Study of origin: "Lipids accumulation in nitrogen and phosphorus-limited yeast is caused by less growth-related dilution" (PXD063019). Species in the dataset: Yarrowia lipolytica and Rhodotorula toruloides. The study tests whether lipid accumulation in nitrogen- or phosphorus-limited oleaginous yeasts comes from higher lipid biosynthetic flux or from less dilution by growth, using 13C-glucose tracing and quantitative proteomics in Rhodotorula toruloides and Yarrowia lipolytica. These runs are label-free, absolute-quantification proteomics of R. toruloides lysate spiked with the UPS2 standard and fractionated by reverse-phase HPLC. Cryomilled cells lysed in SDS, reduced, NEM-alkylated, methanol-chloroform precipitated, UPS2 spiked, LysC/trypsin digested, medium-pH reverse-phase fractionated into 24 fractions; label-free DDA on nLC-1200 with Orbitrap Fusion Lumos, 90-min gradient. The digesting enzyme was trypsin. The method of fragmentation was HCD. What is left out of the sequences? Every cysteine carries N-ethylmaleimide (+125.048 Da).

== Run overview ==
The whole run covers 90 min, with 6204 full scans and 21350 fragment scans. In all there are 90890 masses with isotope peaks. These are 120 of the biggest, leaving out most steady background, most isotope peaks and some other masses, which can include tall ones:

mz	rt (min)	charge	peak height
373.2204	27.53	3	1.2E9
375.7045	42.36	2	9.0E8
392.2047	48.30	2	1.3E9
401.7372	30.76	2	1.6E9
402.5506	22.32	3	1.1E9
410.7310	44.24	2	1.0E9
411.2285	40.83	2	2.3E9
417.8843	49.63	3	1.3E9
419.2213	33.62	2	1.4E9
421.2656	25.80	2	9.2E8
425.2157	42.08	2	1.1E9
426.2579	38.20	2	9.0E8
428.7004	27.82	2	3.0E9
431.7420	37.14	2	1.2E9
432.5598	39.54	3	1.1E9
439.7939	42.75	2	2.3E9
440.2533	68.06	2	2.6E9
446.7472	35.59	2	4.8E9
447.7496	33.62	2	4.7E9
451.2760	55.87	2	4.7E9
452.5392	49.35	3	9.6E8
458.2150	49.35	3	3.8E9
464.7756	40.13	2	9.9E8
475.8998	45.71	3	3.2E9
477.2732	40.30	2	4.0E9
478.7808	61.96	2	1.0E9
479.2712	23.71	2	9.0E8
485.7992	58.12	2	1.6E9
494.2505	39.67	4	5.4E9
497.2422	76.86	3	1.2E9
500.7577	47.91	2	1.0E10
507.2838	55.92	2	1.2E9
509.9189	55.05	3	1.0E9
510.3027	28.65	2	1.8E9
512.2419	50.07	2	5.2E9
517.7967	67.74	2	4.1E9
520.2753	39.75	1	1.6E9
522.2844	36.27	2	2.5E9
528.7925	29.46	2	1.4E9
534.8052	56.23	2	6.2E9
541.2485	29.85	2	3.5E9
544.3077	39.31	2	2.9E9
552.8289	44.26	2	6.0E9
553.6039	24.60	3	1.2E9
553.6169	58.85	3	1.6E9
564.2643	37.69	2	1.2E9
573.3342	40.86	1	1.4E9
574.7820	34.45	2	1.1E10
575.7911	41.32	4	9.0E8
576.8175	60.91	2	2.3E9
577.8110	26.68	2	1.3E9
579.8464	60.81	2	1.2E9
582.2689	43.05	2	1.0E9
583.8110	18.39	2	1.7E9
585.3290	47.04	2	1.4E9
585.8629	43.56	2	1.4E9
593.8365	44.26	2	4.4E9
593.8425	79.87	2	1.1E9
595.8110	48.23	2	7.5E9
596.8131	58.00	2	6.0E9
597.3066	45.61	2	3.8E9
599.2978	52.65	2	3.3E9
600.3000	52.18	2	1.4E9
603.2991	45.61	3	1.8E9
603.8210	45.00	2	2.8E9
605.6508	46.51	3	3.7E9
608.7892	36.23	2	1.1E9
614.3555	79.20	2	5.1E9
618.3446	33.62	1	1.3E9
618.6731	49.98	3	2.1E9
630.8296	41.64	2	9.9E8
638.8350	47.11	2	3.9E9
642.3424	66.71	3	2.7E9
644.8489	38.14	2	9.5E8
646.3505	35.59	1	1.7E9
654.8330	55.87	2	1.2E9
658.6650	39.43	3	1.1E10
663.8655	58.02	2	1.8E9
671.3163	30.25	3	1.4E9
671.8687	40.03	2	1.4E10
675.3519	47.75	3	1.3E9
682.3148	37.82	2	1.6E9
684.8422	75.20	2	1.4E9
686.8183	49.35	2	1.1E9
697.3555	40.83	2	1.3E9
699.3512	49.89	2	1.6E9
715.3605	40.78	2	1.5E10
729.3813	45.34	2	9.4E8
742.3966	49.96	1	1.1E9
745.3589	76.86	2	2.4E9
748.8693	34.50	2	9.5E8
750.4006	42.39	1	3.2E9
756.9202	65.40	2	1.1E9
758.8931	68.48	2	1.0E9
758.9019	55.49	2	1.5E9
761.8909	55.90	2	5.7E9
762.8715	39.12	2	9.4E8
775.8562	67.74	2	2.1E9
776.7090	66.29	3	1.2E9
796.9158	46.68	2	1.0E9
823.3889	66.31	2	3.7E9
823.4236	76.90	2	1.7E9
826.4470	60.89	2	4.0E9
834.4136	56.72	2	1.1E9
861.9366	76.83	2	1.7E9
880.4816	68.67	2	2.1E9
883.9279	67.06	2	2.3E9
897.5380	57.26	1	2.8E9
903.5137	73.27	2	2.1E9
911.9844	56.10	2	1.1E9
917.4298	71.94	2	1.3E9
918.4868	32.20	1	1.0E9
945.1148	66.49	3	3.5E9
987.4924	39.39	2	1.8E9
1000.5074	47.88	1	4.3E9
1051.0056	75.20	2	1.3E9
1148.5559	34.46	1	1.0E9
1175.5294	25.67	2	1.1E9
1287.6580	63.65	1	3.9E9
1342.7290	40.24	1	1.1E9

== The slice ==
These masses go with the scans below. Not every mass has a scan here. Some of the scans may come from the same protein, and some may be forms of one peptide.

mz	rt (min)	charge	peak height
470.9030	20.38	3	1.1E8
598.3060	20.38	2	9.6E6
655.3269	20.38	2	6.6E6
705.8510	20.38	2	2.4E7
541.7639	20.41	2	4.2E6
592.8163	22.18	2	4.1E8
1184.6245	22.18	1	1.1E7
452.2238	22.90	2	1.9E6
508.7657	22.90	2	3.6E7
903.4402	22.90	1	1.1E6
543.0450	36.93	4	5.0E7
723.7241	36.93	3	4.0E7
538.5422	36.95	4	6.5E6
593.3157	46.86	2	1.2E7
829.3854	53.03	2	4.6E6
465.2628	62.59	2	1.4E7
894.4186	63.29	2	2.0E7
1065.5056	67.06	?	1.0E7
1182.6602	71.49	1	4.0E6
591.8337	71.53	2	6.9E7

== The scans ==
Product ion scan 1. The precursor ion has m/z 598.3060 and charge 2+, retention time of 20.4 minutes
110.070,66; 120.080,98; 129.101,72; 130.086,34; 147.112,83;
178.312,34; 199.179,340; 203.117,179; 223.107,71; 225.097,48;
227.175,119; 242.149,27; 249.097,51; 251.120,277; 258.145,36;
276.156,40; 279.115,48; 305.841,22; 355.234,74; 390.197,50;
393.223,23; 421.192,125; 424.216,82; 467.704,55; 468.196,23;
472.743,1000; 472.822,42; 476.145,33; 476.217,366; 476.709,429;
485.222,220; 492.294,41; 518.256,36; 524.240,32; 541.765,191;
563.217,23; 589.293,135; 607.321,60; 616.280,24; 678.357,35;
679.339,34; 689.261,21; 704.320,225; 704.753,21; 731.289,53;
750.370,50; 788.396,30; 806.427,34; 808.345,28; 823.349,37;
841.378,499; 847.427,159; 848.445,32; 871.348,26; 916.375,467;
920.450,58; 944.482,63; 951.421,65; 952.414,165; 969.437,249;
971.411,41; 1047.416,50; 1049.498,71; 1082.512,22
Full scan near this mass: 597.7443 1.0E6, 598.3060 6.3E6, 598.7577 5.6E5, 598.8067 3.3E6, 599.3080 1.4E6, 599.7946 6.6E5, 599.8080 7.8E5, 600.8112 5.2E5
Fragment matches:
mz,ion
147.112,y1 +K
276.156,y2 +E
390.197,y3 +N
518.256,y4 +Q
589.293,y5 +A
704.320,y6 +D
841.378,y7 +H
421.192,y7++
969.437,y8 +Q
485.222,y8++
1082.512,y9 +I
541.765,y9++
227.175,b2 +LI
355.234,b3 +Q
492.294,b4 +H
607.321,b5 +D
678.357,b6 +A
920.450,b8 +QN
1049.498,b9 +E
129.101,y1-H2O
130.086,y1-NH3
258.145,y2-H2O
951.421,y8-H2O
952.414,y8-NH3
476.217,y8-H2O++
476.709,y8-NH3++
788.396,b7-H2O
199.179,a2
242.149,internal IQ
110.070,H immonium
Ranking:
1. LIQHDAQNEK | 0.99

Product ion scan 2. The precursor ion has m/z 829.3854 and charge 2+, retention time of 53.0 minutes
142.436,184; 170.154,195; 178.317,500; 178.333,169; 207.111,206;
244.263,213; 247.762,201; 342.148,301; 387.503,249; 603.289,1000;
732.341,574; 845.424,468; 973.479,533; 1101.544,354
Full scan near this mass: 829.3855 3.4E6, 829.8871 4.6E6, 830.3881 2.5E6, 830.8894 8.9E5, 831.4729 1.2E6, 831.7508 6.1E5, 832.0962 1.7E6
Fragment matches:
mz,ion
603.289,y5
732.341,y6 +E
845.424,y7 +L
973.479,y8 +Q
1101.544,y9 +Q
342.148,b2 +LC
Ranking:
1. LCNTQQLEPEMAR | 0.99

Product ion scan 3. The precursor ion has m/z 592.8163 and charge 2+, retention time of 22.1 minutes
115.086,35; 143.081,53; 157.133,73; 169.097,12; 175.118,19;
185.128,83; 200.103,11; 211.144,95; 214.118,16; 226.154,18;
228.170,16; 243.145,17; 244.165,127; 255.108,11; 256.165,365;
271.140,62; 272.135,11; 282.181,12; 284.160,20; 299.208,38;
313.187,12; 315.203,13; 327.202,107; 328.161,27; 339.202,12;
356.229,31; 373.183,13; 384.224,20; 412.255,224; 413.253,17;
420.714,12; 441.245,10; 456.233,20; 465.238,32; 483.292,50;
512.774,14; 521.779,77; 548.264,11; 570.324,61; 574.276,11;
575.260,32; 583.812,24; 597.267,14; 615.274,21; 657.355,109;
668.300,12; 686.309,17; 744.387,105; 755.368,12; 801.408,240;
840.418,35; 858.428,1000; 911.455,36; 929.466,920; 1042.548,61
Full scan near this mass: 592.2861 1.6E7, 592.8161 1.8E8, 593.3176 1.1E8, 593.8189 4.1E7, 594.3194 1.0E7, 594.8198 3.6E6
Fragment matches:
mz,ion
244.165,y2 +PK
315.203,y3 +A
412.255,y4 +P
483.292,y5 +A
570.324,y6 +S
657.355,y7 +S
744.387,y8 +S
801.408,y9 +G
858.428,y10 +G
929.466,y11 +A
465.238,y11++
1042.548,y12 +I
521.779,y12++
143.081,b2 +AA
256.165,b3 +I
327.202,b4 +A
384.224,b5 +G
441.245,b6 +G
226.154,y2-H2O
840.418,y10-H2O
420.714,y10-H2O++
911.455,y11-H2O
456.233,y11-H2O++
512.774,y12-H2O++
755.368,b10-H2O
115.086,a2
228.170,a3
299.208,a4
356.229,a5
413.253,a6
583.812,precursor-H2O++
157.133,internal AI-CO
169.097,internal AP
185.128,internal AI
313.187,internal AIAG
Ranking:
1. AAIAGGSSSAPAPK | 0.99

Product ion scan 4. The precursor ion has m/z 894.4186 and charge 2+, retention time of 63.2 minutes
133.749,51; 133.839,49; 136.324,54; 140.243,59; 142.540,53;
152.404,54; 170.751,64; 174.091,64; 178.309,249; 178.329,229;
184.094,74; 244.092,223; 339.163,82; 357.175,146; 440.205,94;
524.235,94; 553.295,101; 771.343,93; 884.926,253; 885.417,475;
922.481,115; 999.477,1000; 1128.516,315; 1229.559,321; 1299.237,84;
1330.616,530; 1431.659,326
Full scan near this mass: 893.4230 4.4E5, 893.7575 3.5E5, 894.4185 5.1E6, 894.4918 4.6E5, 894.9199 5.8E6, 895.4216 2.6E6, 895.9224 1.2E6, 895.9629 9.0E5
Fragment matches:
mz,ion
553.295,y5
999.477,y9
1128.516,y10 +E
1229.559,y11 +T
1330.616,y12 +T
1431.659,y13 +T
244.092,b2 +QD
357.175,b3 +L
339.163,b3-H2O
771.343,b7-H2O
885.417,precursor-H2O++
Ranking:
1. QDLTTTEPFSDTFGTK | 0.90

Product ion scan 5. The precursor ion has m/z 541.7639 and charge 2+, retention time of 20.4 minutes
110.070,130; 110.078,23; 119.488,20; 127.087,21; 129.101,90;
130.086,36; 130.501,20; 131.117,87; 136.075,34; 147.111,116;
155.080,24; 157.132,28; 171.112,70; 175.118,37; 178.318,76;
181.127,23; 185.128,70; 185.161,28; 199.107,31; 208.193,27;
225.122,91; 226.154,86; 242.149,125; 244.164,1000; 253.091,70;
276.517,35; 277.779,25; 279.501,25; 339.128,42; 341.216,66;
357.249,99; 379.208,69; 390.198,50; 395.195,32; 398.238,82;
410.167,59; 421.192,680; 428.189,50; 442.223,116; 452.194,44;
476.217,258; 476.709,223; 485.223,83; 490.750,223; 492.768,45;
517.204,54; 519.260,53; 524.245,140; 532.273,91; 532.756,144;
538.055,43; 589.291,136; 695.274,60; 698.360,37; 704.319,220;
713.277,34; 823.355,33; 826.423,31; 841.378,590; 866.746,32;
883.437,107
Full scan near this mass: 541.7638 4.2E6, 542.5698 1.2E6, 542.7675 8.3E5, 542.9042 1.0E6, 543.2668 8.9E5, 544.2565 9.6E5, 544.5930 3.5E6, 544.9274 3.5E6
Against scan 1, the neutral mass is about 113.08 Da lighter. The two peak together, so the shorter may have broken off the longer in the ion source. Shared peaks include that scan's y1, y3, y5, y6, y7, y7++ and y8++. Shifted by that mass: that scan's b3 to 242.149 (b2 here), b4 to 379.208 (b3 here).
Fragment matches:
mz,ion
147.111,y1 +K
390.198,y3 +NE
589.291,y5 +AQ
704.319,y6 +D
841.378,y7 +H
421.192,y7++
485.223,y8++ +Q
242.149,b2 +IQ
379.208,b3 +H
129.101,y1-H2O
130.086,y1-NH3
476.709,y8-NH3++
225.122,b2-NH3
532.756,precursor-H2O++
253.091,internal HD
110.070,H immonium
Ranking:
1. IQHDAQNEK | 0.99

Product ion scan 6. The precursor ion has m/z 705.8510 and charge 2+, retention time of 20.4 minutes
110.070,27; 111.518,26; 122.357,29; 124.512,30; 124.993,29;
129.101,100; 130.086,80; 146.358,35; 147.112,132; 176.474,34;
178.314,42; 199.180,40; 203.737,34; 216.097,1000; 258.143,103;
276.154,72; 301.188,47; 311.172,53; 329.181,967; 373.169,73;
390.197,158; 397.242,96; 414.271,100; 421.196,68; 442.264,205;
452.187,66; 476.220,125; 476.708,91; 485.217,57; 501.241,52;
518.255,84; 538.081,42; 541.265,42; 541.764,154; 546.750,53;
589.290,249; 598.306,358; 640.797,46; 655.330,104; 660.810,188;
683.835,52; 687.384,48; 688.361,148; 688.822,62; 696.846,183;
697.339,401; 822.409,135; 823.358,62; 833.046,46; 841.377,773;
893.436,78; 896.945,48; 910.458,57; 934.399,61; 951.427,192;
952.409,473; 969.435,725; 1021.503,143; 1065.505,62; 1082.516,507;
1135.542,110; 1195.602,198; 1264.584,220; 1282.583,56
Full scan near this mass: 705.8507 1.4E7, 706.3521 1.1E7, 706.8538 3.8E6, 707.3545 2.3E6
Against scan 1, the neutral mass is about 215.09 Da heavier. The two peak together, so the shorter may have broken off the longer in the ion source. Shared peaks include that scan's y4, y5, y7, y7++, y8, y8++, y9 and y9++. Moved by the same mass: that scan's b2 to 442.264 (b4 here), b5 to 822.409 (b7 here), b6 to 893.436 (b8 here), b8 to 1135.542 (b10 here), b9 to 1264.584 (b11 here).
Fragment matches:
mz,ion
147.112,y1 +K
276.154,y2 +E
390.197,y3 +N
518.255,y4 +Q
589.290,y5 +A
841.377,y7 +HD
421.196,y7++
969.435,y8 +Q
485.217,y8++
1082.516,y9 +I
541.764,y9++
1195.602,y10 +L
598.306,y10++
655.330,y11++ +N
216.097,b2 +TN
329.181,b3 +L
442.264,b4 +I
822.409,b7 +QHD
893.436,b8 +A
1021.503,b9 +Q
1135.542,b10 +N
1264.584,b11 +E
129.101,y1-H2O
130.086,y1-NH3
258.143,y2-H2O
373.169,y3-NH3
823.358,y7-H2O
951.427,y8-H2O
952.409,y8-NH3
476.220,y8-H2O++
476.708,y8-NH3++
1065.505,y9-NH3
311.172,b3-H2O
301.188,a3
414.271,a4
696.846,precursor-H2O++
697.339,precursor-NH3++
452.187,internal QHDA
110.070,H immonium
Ranking:
1. TNLIQHDAQNEK | 0.99

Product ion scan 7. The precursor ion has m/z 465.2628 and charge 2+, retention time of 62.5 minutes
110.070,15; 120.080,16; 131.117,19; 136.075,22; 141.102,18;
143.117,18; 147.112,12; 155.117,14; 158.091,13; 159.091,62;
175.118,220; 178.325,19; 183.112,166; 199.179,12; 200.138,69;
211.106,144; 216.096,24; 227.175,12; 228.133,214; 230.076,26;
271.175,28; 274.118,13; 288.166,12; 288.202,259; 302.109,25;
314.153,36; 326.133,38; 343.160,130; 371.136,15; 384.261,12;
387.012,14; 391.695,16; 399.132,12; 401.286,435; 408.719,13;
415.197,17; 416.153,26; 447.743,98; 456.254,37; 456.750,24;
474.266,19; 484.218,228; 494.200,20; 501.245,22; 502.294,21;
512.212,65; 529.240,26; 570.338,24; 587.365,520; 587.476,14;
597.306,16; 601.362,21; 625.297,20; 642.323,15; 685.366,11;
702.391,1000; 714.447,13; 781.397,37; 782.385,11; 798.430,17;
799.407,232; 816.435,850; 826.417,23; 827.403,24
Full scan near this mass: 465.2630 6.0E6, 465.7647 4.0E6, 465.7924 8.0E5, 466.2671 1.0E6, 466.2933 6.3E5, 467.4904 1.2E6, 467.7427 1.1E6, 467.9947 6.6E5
Fragment matches:
mz,ion
175.118,y1 +R
288.202,y2 +L
401.286,y3 +L
587.365,y4 +W
702.391,y5 +D
816.435,y6 +N
408.719,y6++
228.133,b2 +LN
343.160,b3 +D
529.240,b4 +W
642.323,b5 +L
158.091,y1-NH3
271.175,y2-NH3
384.261,y3-NH3
570.338,y4-NH3
685.366,y5-NH3
798.430,y6-H2O
799.407,y6-NH3
211.106,b2-NH3
326.133,b3-NH3
512.212,b4-NH3
625.297,b5-NH3
200.138,a2
501.245,a4
456.254,precursor-H2O++
456.750,precursor-NH3++
199.179,internal LL-CO
227.175,internal LL
230.076,internal ND
415.197,internal DWL
416.153,internal NDW
159.091,W immonium
Ranking:
1. LNDWLLR | 0.99

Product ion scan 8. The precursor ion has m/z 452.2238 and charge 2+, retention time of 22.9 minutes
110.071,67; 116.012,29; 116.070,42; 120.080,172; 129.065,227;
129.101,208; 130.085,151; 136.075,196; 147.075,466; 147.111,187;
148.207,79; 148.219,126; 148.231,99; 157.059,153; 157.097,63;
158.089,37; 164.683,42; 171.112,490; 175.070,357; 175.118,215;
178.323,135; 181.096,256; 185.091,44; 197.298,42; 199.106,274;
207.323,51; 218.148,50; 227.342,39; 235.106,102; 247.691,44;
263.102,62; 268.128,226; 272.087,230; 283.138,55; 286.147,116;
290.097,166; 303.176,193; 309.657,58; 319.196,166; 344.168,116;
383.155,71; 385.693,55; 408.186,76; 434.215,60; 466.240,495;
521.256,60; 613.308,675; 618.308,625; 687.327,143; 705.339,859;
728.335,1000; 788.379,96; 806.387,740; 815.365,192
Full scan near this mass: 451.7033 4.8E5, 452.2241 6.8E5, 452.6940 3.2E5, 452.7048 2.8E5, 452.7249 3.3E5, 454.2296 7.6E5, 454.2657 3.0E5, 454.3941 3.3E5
Fragment matches:
mz,ion
147.111,y1 +K
218.148,y2 +A
319.196,y3 +T
521.256,y5 +SD
618.308,y6 +P
309.657,y6++
705.339,y7 +S
806.387,y8 +T
199.106,b2 +PT
129.101,y1-H2O
130.085,y1-NH3
687.327,y7-H2O
344.168,y7-H2O++
788.379,y8-H2O
181.096,b2-H2O
268.128,b3-H2O
171.112,a2
157.097,internal SP-CO
185.091,internal SP
Ranking:
1. PTSPSDTAK | 0.99

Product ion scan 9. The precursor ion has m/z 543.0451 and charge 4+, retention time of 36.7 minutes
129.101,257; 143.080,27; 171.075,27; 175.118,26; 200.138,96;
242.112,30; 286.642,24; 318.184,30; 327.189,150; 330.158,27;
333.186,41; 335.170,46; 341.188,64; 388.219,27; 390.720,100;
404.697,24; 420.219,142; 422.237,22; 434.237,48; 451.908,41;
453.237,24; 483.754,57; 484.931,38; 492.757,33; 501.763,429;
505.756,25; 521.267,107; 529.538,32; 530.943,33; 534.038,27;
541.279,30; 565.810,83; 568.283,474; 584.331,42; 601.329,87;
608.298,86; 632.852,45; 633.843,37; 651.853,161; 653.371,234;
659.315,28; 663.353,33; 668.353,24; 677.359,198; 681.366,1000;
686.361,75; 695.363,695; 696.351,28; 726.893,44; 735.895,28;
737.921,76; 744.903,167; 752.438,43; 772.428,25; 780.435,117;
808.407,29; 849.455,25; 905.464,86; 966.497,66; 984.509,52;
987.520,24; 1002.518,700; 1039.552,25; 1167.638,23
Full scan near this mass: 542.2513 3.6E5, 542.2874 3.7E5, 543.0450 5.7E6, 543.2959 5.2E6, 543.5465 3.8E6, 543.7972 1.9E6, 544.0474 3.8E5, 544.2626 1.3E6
Fragment matches:
mz,ion
175.118,y1 +R
333.186,y3 +SA
420.219,y4 +S
521.267,y5 +T
608.298,y6 +S
808.407,y8 +LS
905.464,y9 +P
453.237,y9++
1002.518,y10 +P
501.763,y10++
565.810,y11++ +K
601.329,y12++ +A
651.853,y13++ +T
695.363,y14++ +S
744.903,y15++ +V
568.283,b6
681.366,b7 +I
341.188,b7++
780.435,b8 +V
390.720,b8++
434.237,b9++ +S
1039.552,b11 +TA
1167.638,b12 +K
584.331,b12++
632.852,b13++ +P
422.237,b13+++
737.921,b15++ +PL
984.509,y10-H2O
492.757,y10-H2O++
686.361,y14-H2O++
735.895,y15-H2O++
663.353,b7-H2O
849.455,b9-H2O
772.428,b16-H2O++
653.371,a7
752.438,a8
200.138,internal AK
388.219,internal STAK
Ranking:
1. ERPAGGIVSTAKPPLSSTSSAR | 0.99

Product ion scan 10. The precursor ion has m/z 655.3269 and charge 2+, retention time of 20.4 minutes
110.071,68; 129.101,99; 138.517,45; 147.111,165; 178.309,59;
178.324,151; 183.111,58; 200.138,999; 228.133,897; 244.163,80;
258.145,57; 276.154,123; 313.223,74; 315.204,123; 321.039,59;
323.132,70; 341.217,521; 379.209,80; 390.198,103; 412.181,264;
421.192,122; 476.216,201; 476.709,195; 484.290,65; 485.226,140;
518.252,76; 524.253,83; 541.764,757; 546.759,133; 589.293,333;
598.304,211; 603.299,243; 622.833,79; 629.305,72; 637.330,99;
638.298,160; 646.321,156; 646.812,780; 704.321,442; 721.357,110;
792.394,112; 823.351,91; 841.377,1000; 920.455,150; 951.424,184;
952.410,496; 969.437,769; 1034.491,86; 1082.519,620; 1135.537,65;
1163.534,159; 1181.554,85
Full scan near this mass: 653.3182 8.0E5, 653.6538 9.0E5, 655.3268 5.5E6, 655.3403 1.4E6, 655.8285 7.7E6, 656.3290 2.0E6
Relative to scan 6, the neutral mass is about 101.05 Da lighter. The two peak together, so the shorter may have broken off the longer in the ion source. Recurring here: scan 6's y5, y7, y7++, y8, y8++, y9, y9++ and y10++. Moved by the same mass: scan 6's b3 to 228.133 (b2 here), b4 to 341.217 (b3 here), b7 to 721.357 (b6 here), b8 to 792.394 (b7 here), b9 to 920.455 (b8 here).
Fragment matches:
mz,ion
147.111,y1 +K
276.154,y2 +E
390.198,y3 +N
518.252,y4 +Q
589.293,y5 +A
704.321,y6 +D
841.377,y7 +H
421.192,y7++
969.437,y8 +Q
485.226,y8++
1082.519,y9 +I
541.764,y9++
598.304,y10++ +L
228.133,b2 +NL
341.217,b3 +I
721.357,b6 +QHD
792.394,b7 +A
920.455,b8 +Q
1034.491,b9 +N
1163.534,b10 +E
129.101,y1-H2O
258.145,y2-H2O
412.181,y7-H2O++
951.424,y8-H2O
952.410,y8-NH3
476.216,y8-H2O++
476.709,y8-NH3++
200.138,a2
313.223,a3
646.321,precursor-H2O++
646.812,precursor-NH3++
379.209,internal IQH
110.071,H immonium
Ranking:
1. NLIQHDAQNEK | 0.99

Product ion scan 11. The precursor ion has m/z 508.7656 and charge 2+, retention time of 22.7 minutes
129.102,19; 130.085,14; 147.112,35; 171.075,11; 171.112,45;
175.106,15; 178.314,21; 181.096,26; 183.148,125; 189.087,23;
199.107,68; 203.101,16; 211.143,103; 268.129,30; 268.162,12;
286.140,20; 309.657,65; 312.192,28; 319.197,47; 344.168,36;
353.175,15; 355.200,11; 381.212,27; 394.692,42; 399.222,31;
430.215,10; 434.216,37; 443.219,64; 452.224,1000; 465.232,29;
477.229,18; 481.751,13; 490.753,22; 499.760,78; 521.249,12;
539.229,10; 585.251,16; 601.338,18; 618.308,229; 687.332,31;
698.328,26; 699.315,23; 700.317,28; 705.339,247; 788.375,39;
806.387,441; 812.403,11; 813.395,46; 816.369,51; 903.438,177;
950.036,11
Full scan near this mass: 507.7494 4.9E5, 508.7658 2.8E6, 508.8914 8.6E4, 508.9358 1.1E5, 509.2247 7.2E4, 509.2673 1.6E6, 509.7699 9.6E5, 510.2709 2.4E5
Against scan 8, this peptide measures about 113.08 Da heavier. The two peak together, so the shorter may have broken off the longer in the ion source. The peaks in common include scan 8's y1, y3, y6, y6++, y7 and y8. Shifted by that mass: that scan's b2 to 312.192 (b3 here).
Fragment matches:
mz,ion
147.112,y1 +K
319.197,y3 +TA
618.308,y6 +PSD
309.657,y6++
705.339,y7 +S
353.175,y7++
806.387,y8 +T
903.438,y9 +P
452.224,y9++
211.143,b2 +LP
312.192,b3 +T
399.222,b4 +S
698.328,b7 +PSD
129.102,y1-H2O
130.085,y1-NH3
687.332,y7-H2O
344.168,y7-H2O++
788.375,y8-H2O
394.692,y8-H2O++
443.219,y9-H2O++
381.212,b4-H2O
183.148,a2
499.760,precursor-H2O++
171.075,internal TS-H2O
171.112,internal PT-CO
181.096,internal PT-H2O
189.087,internal TS
199.107,internal PT
268.129,internal PTS-H2O
286.140,internal PTS
585.251,internal PTSPSD
Ranking:
1. LPTSPSDTAK | 0.99

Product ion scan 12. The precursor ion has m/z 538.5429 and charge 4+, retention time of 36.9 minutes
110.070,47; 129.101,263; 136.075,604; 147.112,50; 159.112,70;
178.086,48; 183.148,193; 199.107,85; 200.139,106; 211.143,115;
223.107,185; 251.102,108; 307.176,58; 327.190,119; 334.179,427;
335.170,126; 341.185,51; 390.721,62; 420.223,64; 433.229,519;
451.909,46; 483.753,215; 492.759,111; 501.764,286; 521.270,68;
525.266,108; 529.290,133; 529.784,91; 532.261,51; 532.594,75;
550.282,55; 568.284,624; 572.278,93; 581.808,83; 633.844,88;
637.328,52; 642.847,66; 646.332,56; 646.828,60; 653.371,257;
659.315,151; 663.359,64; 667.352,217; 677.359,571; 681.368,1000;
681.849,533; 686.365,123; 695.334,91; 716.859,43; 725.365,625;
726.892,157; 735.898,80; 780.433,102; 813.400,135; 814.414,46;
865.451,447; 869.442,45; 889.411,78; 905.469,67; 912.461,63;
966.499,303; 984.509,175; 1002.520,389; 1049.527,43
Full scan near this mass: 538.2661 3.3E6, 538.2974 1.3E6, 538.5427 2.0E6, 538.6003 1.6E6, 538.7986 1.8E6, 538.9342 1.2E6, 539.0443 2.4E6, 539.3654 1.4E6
Fragment matches:
mz,ion
420.223,y4
521.270,y5 +T
695.334,y7 +SS
905.469,y9 +PL
1002.520,y10 +P
501.764,y10++
642.847,y13++ +T(-h2o)AK
686.365,y14++ +S
735.898,y15++ +V
568.284,b6
681.368,b7 +I
341.185,b7++
780.433,b8 +V
390.721,b8++
984.509,y10-H2O
492.759,y10-H2O++
633.844,y13-H2O++
677.359,y14-H2O++
726.892,y15-H2O++
663.359,b7-H2O
653.371,a7
Ranking:
1. ERPAGGIVST(-h2o)AKPPLSSTSSAR | 0.30

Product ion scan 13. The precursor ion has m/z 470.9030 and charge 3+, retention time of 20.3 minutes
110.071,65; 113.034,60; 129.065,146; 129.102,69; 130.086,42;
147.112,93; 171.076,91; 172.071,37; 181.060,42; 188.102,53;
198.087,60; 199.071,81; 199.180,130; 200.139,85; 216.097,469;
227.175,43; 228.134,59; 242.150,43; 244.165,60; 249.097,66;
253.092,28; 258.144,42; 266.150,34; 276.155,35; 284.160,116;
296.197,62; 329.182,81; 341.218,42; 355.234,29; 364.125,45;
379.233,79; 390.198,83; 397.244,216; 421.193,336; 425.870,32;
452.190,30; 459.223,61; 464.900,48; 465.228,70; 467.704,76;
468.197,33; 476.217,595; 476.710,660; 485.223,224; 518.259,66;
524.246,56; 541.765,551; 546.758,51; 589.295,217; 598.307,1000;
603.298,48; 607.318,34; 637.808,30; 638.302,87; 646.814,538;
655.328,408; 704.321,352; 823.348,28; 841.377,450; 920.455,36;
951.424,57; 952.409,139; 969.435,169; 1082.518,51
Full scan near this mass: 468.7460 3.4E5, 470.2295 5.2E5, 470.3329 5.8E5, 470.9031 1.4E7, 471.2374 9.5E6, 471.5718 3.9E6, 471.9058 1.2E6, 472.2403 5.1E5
The same neutral mass as scan 6, at another charge and at about the same time. The peaks in common include that scan's y7, y7++, y8, y8++, y9, y9++, y10++ and y11++.
Fragment matches:
mz,ion
147.112,y1 +K
276.155,y2 +E
390.198,y3 +N
518.259,y4 +Q
589.295,y5 +A
704.321,y6 +D
841.377,y7 +H
421.193,y7++
969.435,y8 +Q
485.223,y8++
1082.518,y9 +I
541.765,y9++
598.307,y10++ +L
655.328,y11++ +N
216.097,b2 +TN
329.182,b3 +L
129.102,y1-H2O
130.086,y1-NH3
258.144,y2-H2O
951.424,y8-H2O
952.409,y8-NH3
476.217,y8-H2O++
476.710,y8-NH3++
646.814,y11-NH3++
198.087,b2-H2O
199.071,b2-NH3
188.102,a2
464.900,precursor-H2O+++
465.228,precursor-NH3+++
199.180,internal LI-CO
200.139,internal NL-CO
227.175,internal LI
228.134,internal NL
242.150,internal IQ
253.092,internal HD
341.218,internal NLI
355.234,internal LIQ
452.190,internal QHDA
110.071,H immonium
Ranking:
1. TNLIQHDAQNEK | 0.99

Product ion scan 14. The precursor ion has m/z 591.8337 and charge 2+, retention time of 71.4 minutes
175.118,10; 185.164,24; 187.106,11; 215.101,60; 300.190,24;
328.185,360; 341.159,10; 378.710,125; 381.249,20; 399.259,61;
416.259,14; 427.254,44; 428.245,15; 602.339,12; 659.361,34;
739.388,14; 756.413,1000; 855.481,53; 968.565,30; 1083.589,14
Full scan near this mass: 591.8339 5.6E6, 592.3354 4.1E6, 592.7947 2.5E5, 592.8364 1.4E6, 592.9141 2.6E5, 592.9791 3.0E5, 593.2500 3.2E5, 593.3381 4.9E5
Fragment matches:
mz,ion
175.118,y1 +R
416.259,y4 +VAA
602.339,y5 +W
659.361,y6 +G
756.413,y7 +P
378.710,y7++
855.481,y8 +V
428.245,y8++
968.565,y9 +L
1083.589,y10 +D
215.101,b2 +VD
328.185,b3 +L
427.254,b4 +V
739.388,y7-NH3
187.106,a2
300.190,a3
399.259,a4
341.159,internal PGW
Ranking:
1. VDLVPGWVAAR | 0.99

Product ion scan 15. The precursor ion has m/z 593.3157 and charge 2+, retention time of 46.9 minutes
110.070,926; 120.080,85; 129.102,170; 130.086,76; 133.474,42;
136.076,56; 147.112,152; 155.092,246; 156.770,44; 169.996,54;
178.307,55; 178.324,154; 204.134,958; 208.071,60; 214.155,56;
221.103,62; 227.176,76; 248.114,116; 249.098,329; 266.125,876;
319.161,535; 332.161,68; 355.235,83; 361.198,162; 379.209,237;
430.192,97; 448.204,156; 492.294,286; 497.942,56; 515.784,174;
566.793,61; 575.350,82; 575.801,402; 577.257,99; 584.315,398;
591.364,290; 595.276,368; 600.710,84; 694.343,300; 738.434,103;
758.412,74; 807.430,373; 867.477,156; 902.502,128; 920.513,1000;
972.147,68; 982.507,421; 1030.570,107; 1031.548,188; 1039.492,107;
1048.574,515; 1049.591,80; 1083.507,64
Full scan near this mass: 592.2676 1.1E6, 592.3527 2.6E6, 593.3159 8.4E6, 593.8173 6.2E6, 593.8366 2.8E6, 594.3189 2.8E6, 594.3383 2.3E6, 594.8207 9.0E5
Fragment matches:
mz,ion
147.112,y1 +K
204.134,y2 +G
319.161,y3 +N(deam)
448.204,y4 +E
595.276,y5 +F
694.343,y6 +V
807.430,y7 +I
920.513,y8 +L
1048.574,y9 +Q
266.125,b2 +HQ
379.209,b3 +L
492.294,b4 +I
591.364,b5 +V
738.434,b6 +F
867.477,b7 +E
982.507,b8 +N(deam)
129.102,y1-H2O
130.086,y1-NH3
430.192,y4-H2O
577.257,y5-H2O
902.502,y8-H2O
1030.570,y9-H2O
1031.548,y9-NH3
515.784,y9-H2O++
248.114,b2-H2O
249.098,b2-NH3
361.198,b3-H2O
584.315,precursor-H2O++
227.176,internal LI
355.235,internal QLI
110.070,H immonium
120.080,F immonium
Ranking:
1. HQLIVFEN(deam)GK | 0.99

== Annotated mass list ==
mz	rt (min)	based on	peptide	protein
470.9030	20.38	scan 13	TNLIQHDAQNEK	Nucleolar GTP-binding protein 2 (A0A0K3CET4)
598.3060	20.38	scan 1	LIQHDAQNEK	Nucleolar GTP-binding protein 2 (A0A0K3CET4)
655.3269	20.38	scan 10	NLIQHDAQNEK	Nucleolar GTP-binding protein 2 (A0A0K3CET4)
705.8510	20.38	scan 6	TNLIQHDAQNEK	Nucleolar GTP-binding protein 2 (A0A0K3CET4)
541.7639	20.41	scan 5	IQHDAQNEK	Nucleolar GTP-binding protein 2 (A0A0K3CET4)
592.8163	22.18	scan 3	AAIAGGSSSAPAPK	Nucleolar GTP-binding protein 2 (A0A0K3CET4)
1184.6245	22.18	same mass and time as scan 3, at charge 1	AAIAGGSSSAPAPK	Nucleolar GTP-binding protein 2 (A0A0K3CET4)
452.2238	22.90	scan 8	PTSPSDTAK	Nucleolar GTP-binding protein 2 (A0A0K3CET4)
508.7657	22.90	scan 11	LPTSPSDTAK	Nucleolar GTP-binding protein 2 (A0A0K3CET4)
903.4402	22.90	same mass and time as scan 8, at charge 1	PTSPSDTAK	Nucleolar GTP-binding protein 2 (A0A0K3CET4)
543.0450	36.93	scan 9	ERPAGGIVSTAKPPLSSTSSAR	BY PROTMAP: gi|647401328|emb|CDR47500.1| RHTO0S14e04324g1_1 [Rhodosporidium toruloides] (A0A0K3CAS6)
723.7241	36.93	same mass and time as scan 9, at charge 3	ERPAGGIVSTAKPPLSSTSSAR	BY PROTMAP: gi|647401328|emb|CDR47500.1| RHTO0S14e04324g1_1 [Rhodosporidium toruloides] (A0A0K3CAS6)
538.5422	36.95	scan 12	ERPAGGIVST(-h2o)AKPPLSSTSSAR (only a guess)	BY PROTMAP: gi|647401328|emb|CDR47500.1| RHTO0S14e04324g1_1 [Rhodosporidium toruloides] (A0A0K3CAS6), if the peptide is right
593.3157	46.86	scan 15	HQLIVFEN(deam)GK	Nucleolar GTP-binding protein 2 (A0A0K3CET4)
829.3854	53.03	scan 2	LCNTQQLEPEMAR	Nucleolar GTP-binding protein 2 (A0A0K3CET4)
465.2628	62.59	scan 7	LNDWLLR	Nucleolar GTP-binding protein 2 (A0A0K3CET4)
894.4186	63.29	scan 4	QDLTTTEPFSDTFGTK	Nucleolar GTP-binding protein 2 (A0A0K3CET4)
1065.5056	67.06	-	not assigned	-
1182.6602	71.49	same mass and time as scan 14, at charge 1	VDLVPGWVAAR	Nucleolar GTP-binding protein 2 (A0A0K3CET4)
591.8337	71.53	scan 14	VDLVPGWVAAR	Nucleolar GTP-binding protein 2 (A0A0K3CET4)

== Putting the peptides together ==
- Scans 1, 2, 3, 4, 5, 6, 7, 8, 10, 11, 13, 14 and 15: 12 peptides of Nucleolar GTP-binding protein 2 (FGENESH: predicted gene_5.436, A0A0K3CET4). These scans cover residues 248-263, 395-405, 746-759, 954-966, 984-993, 1065-1076, 1118-1127 and 1145-1151 of its 1427 residues.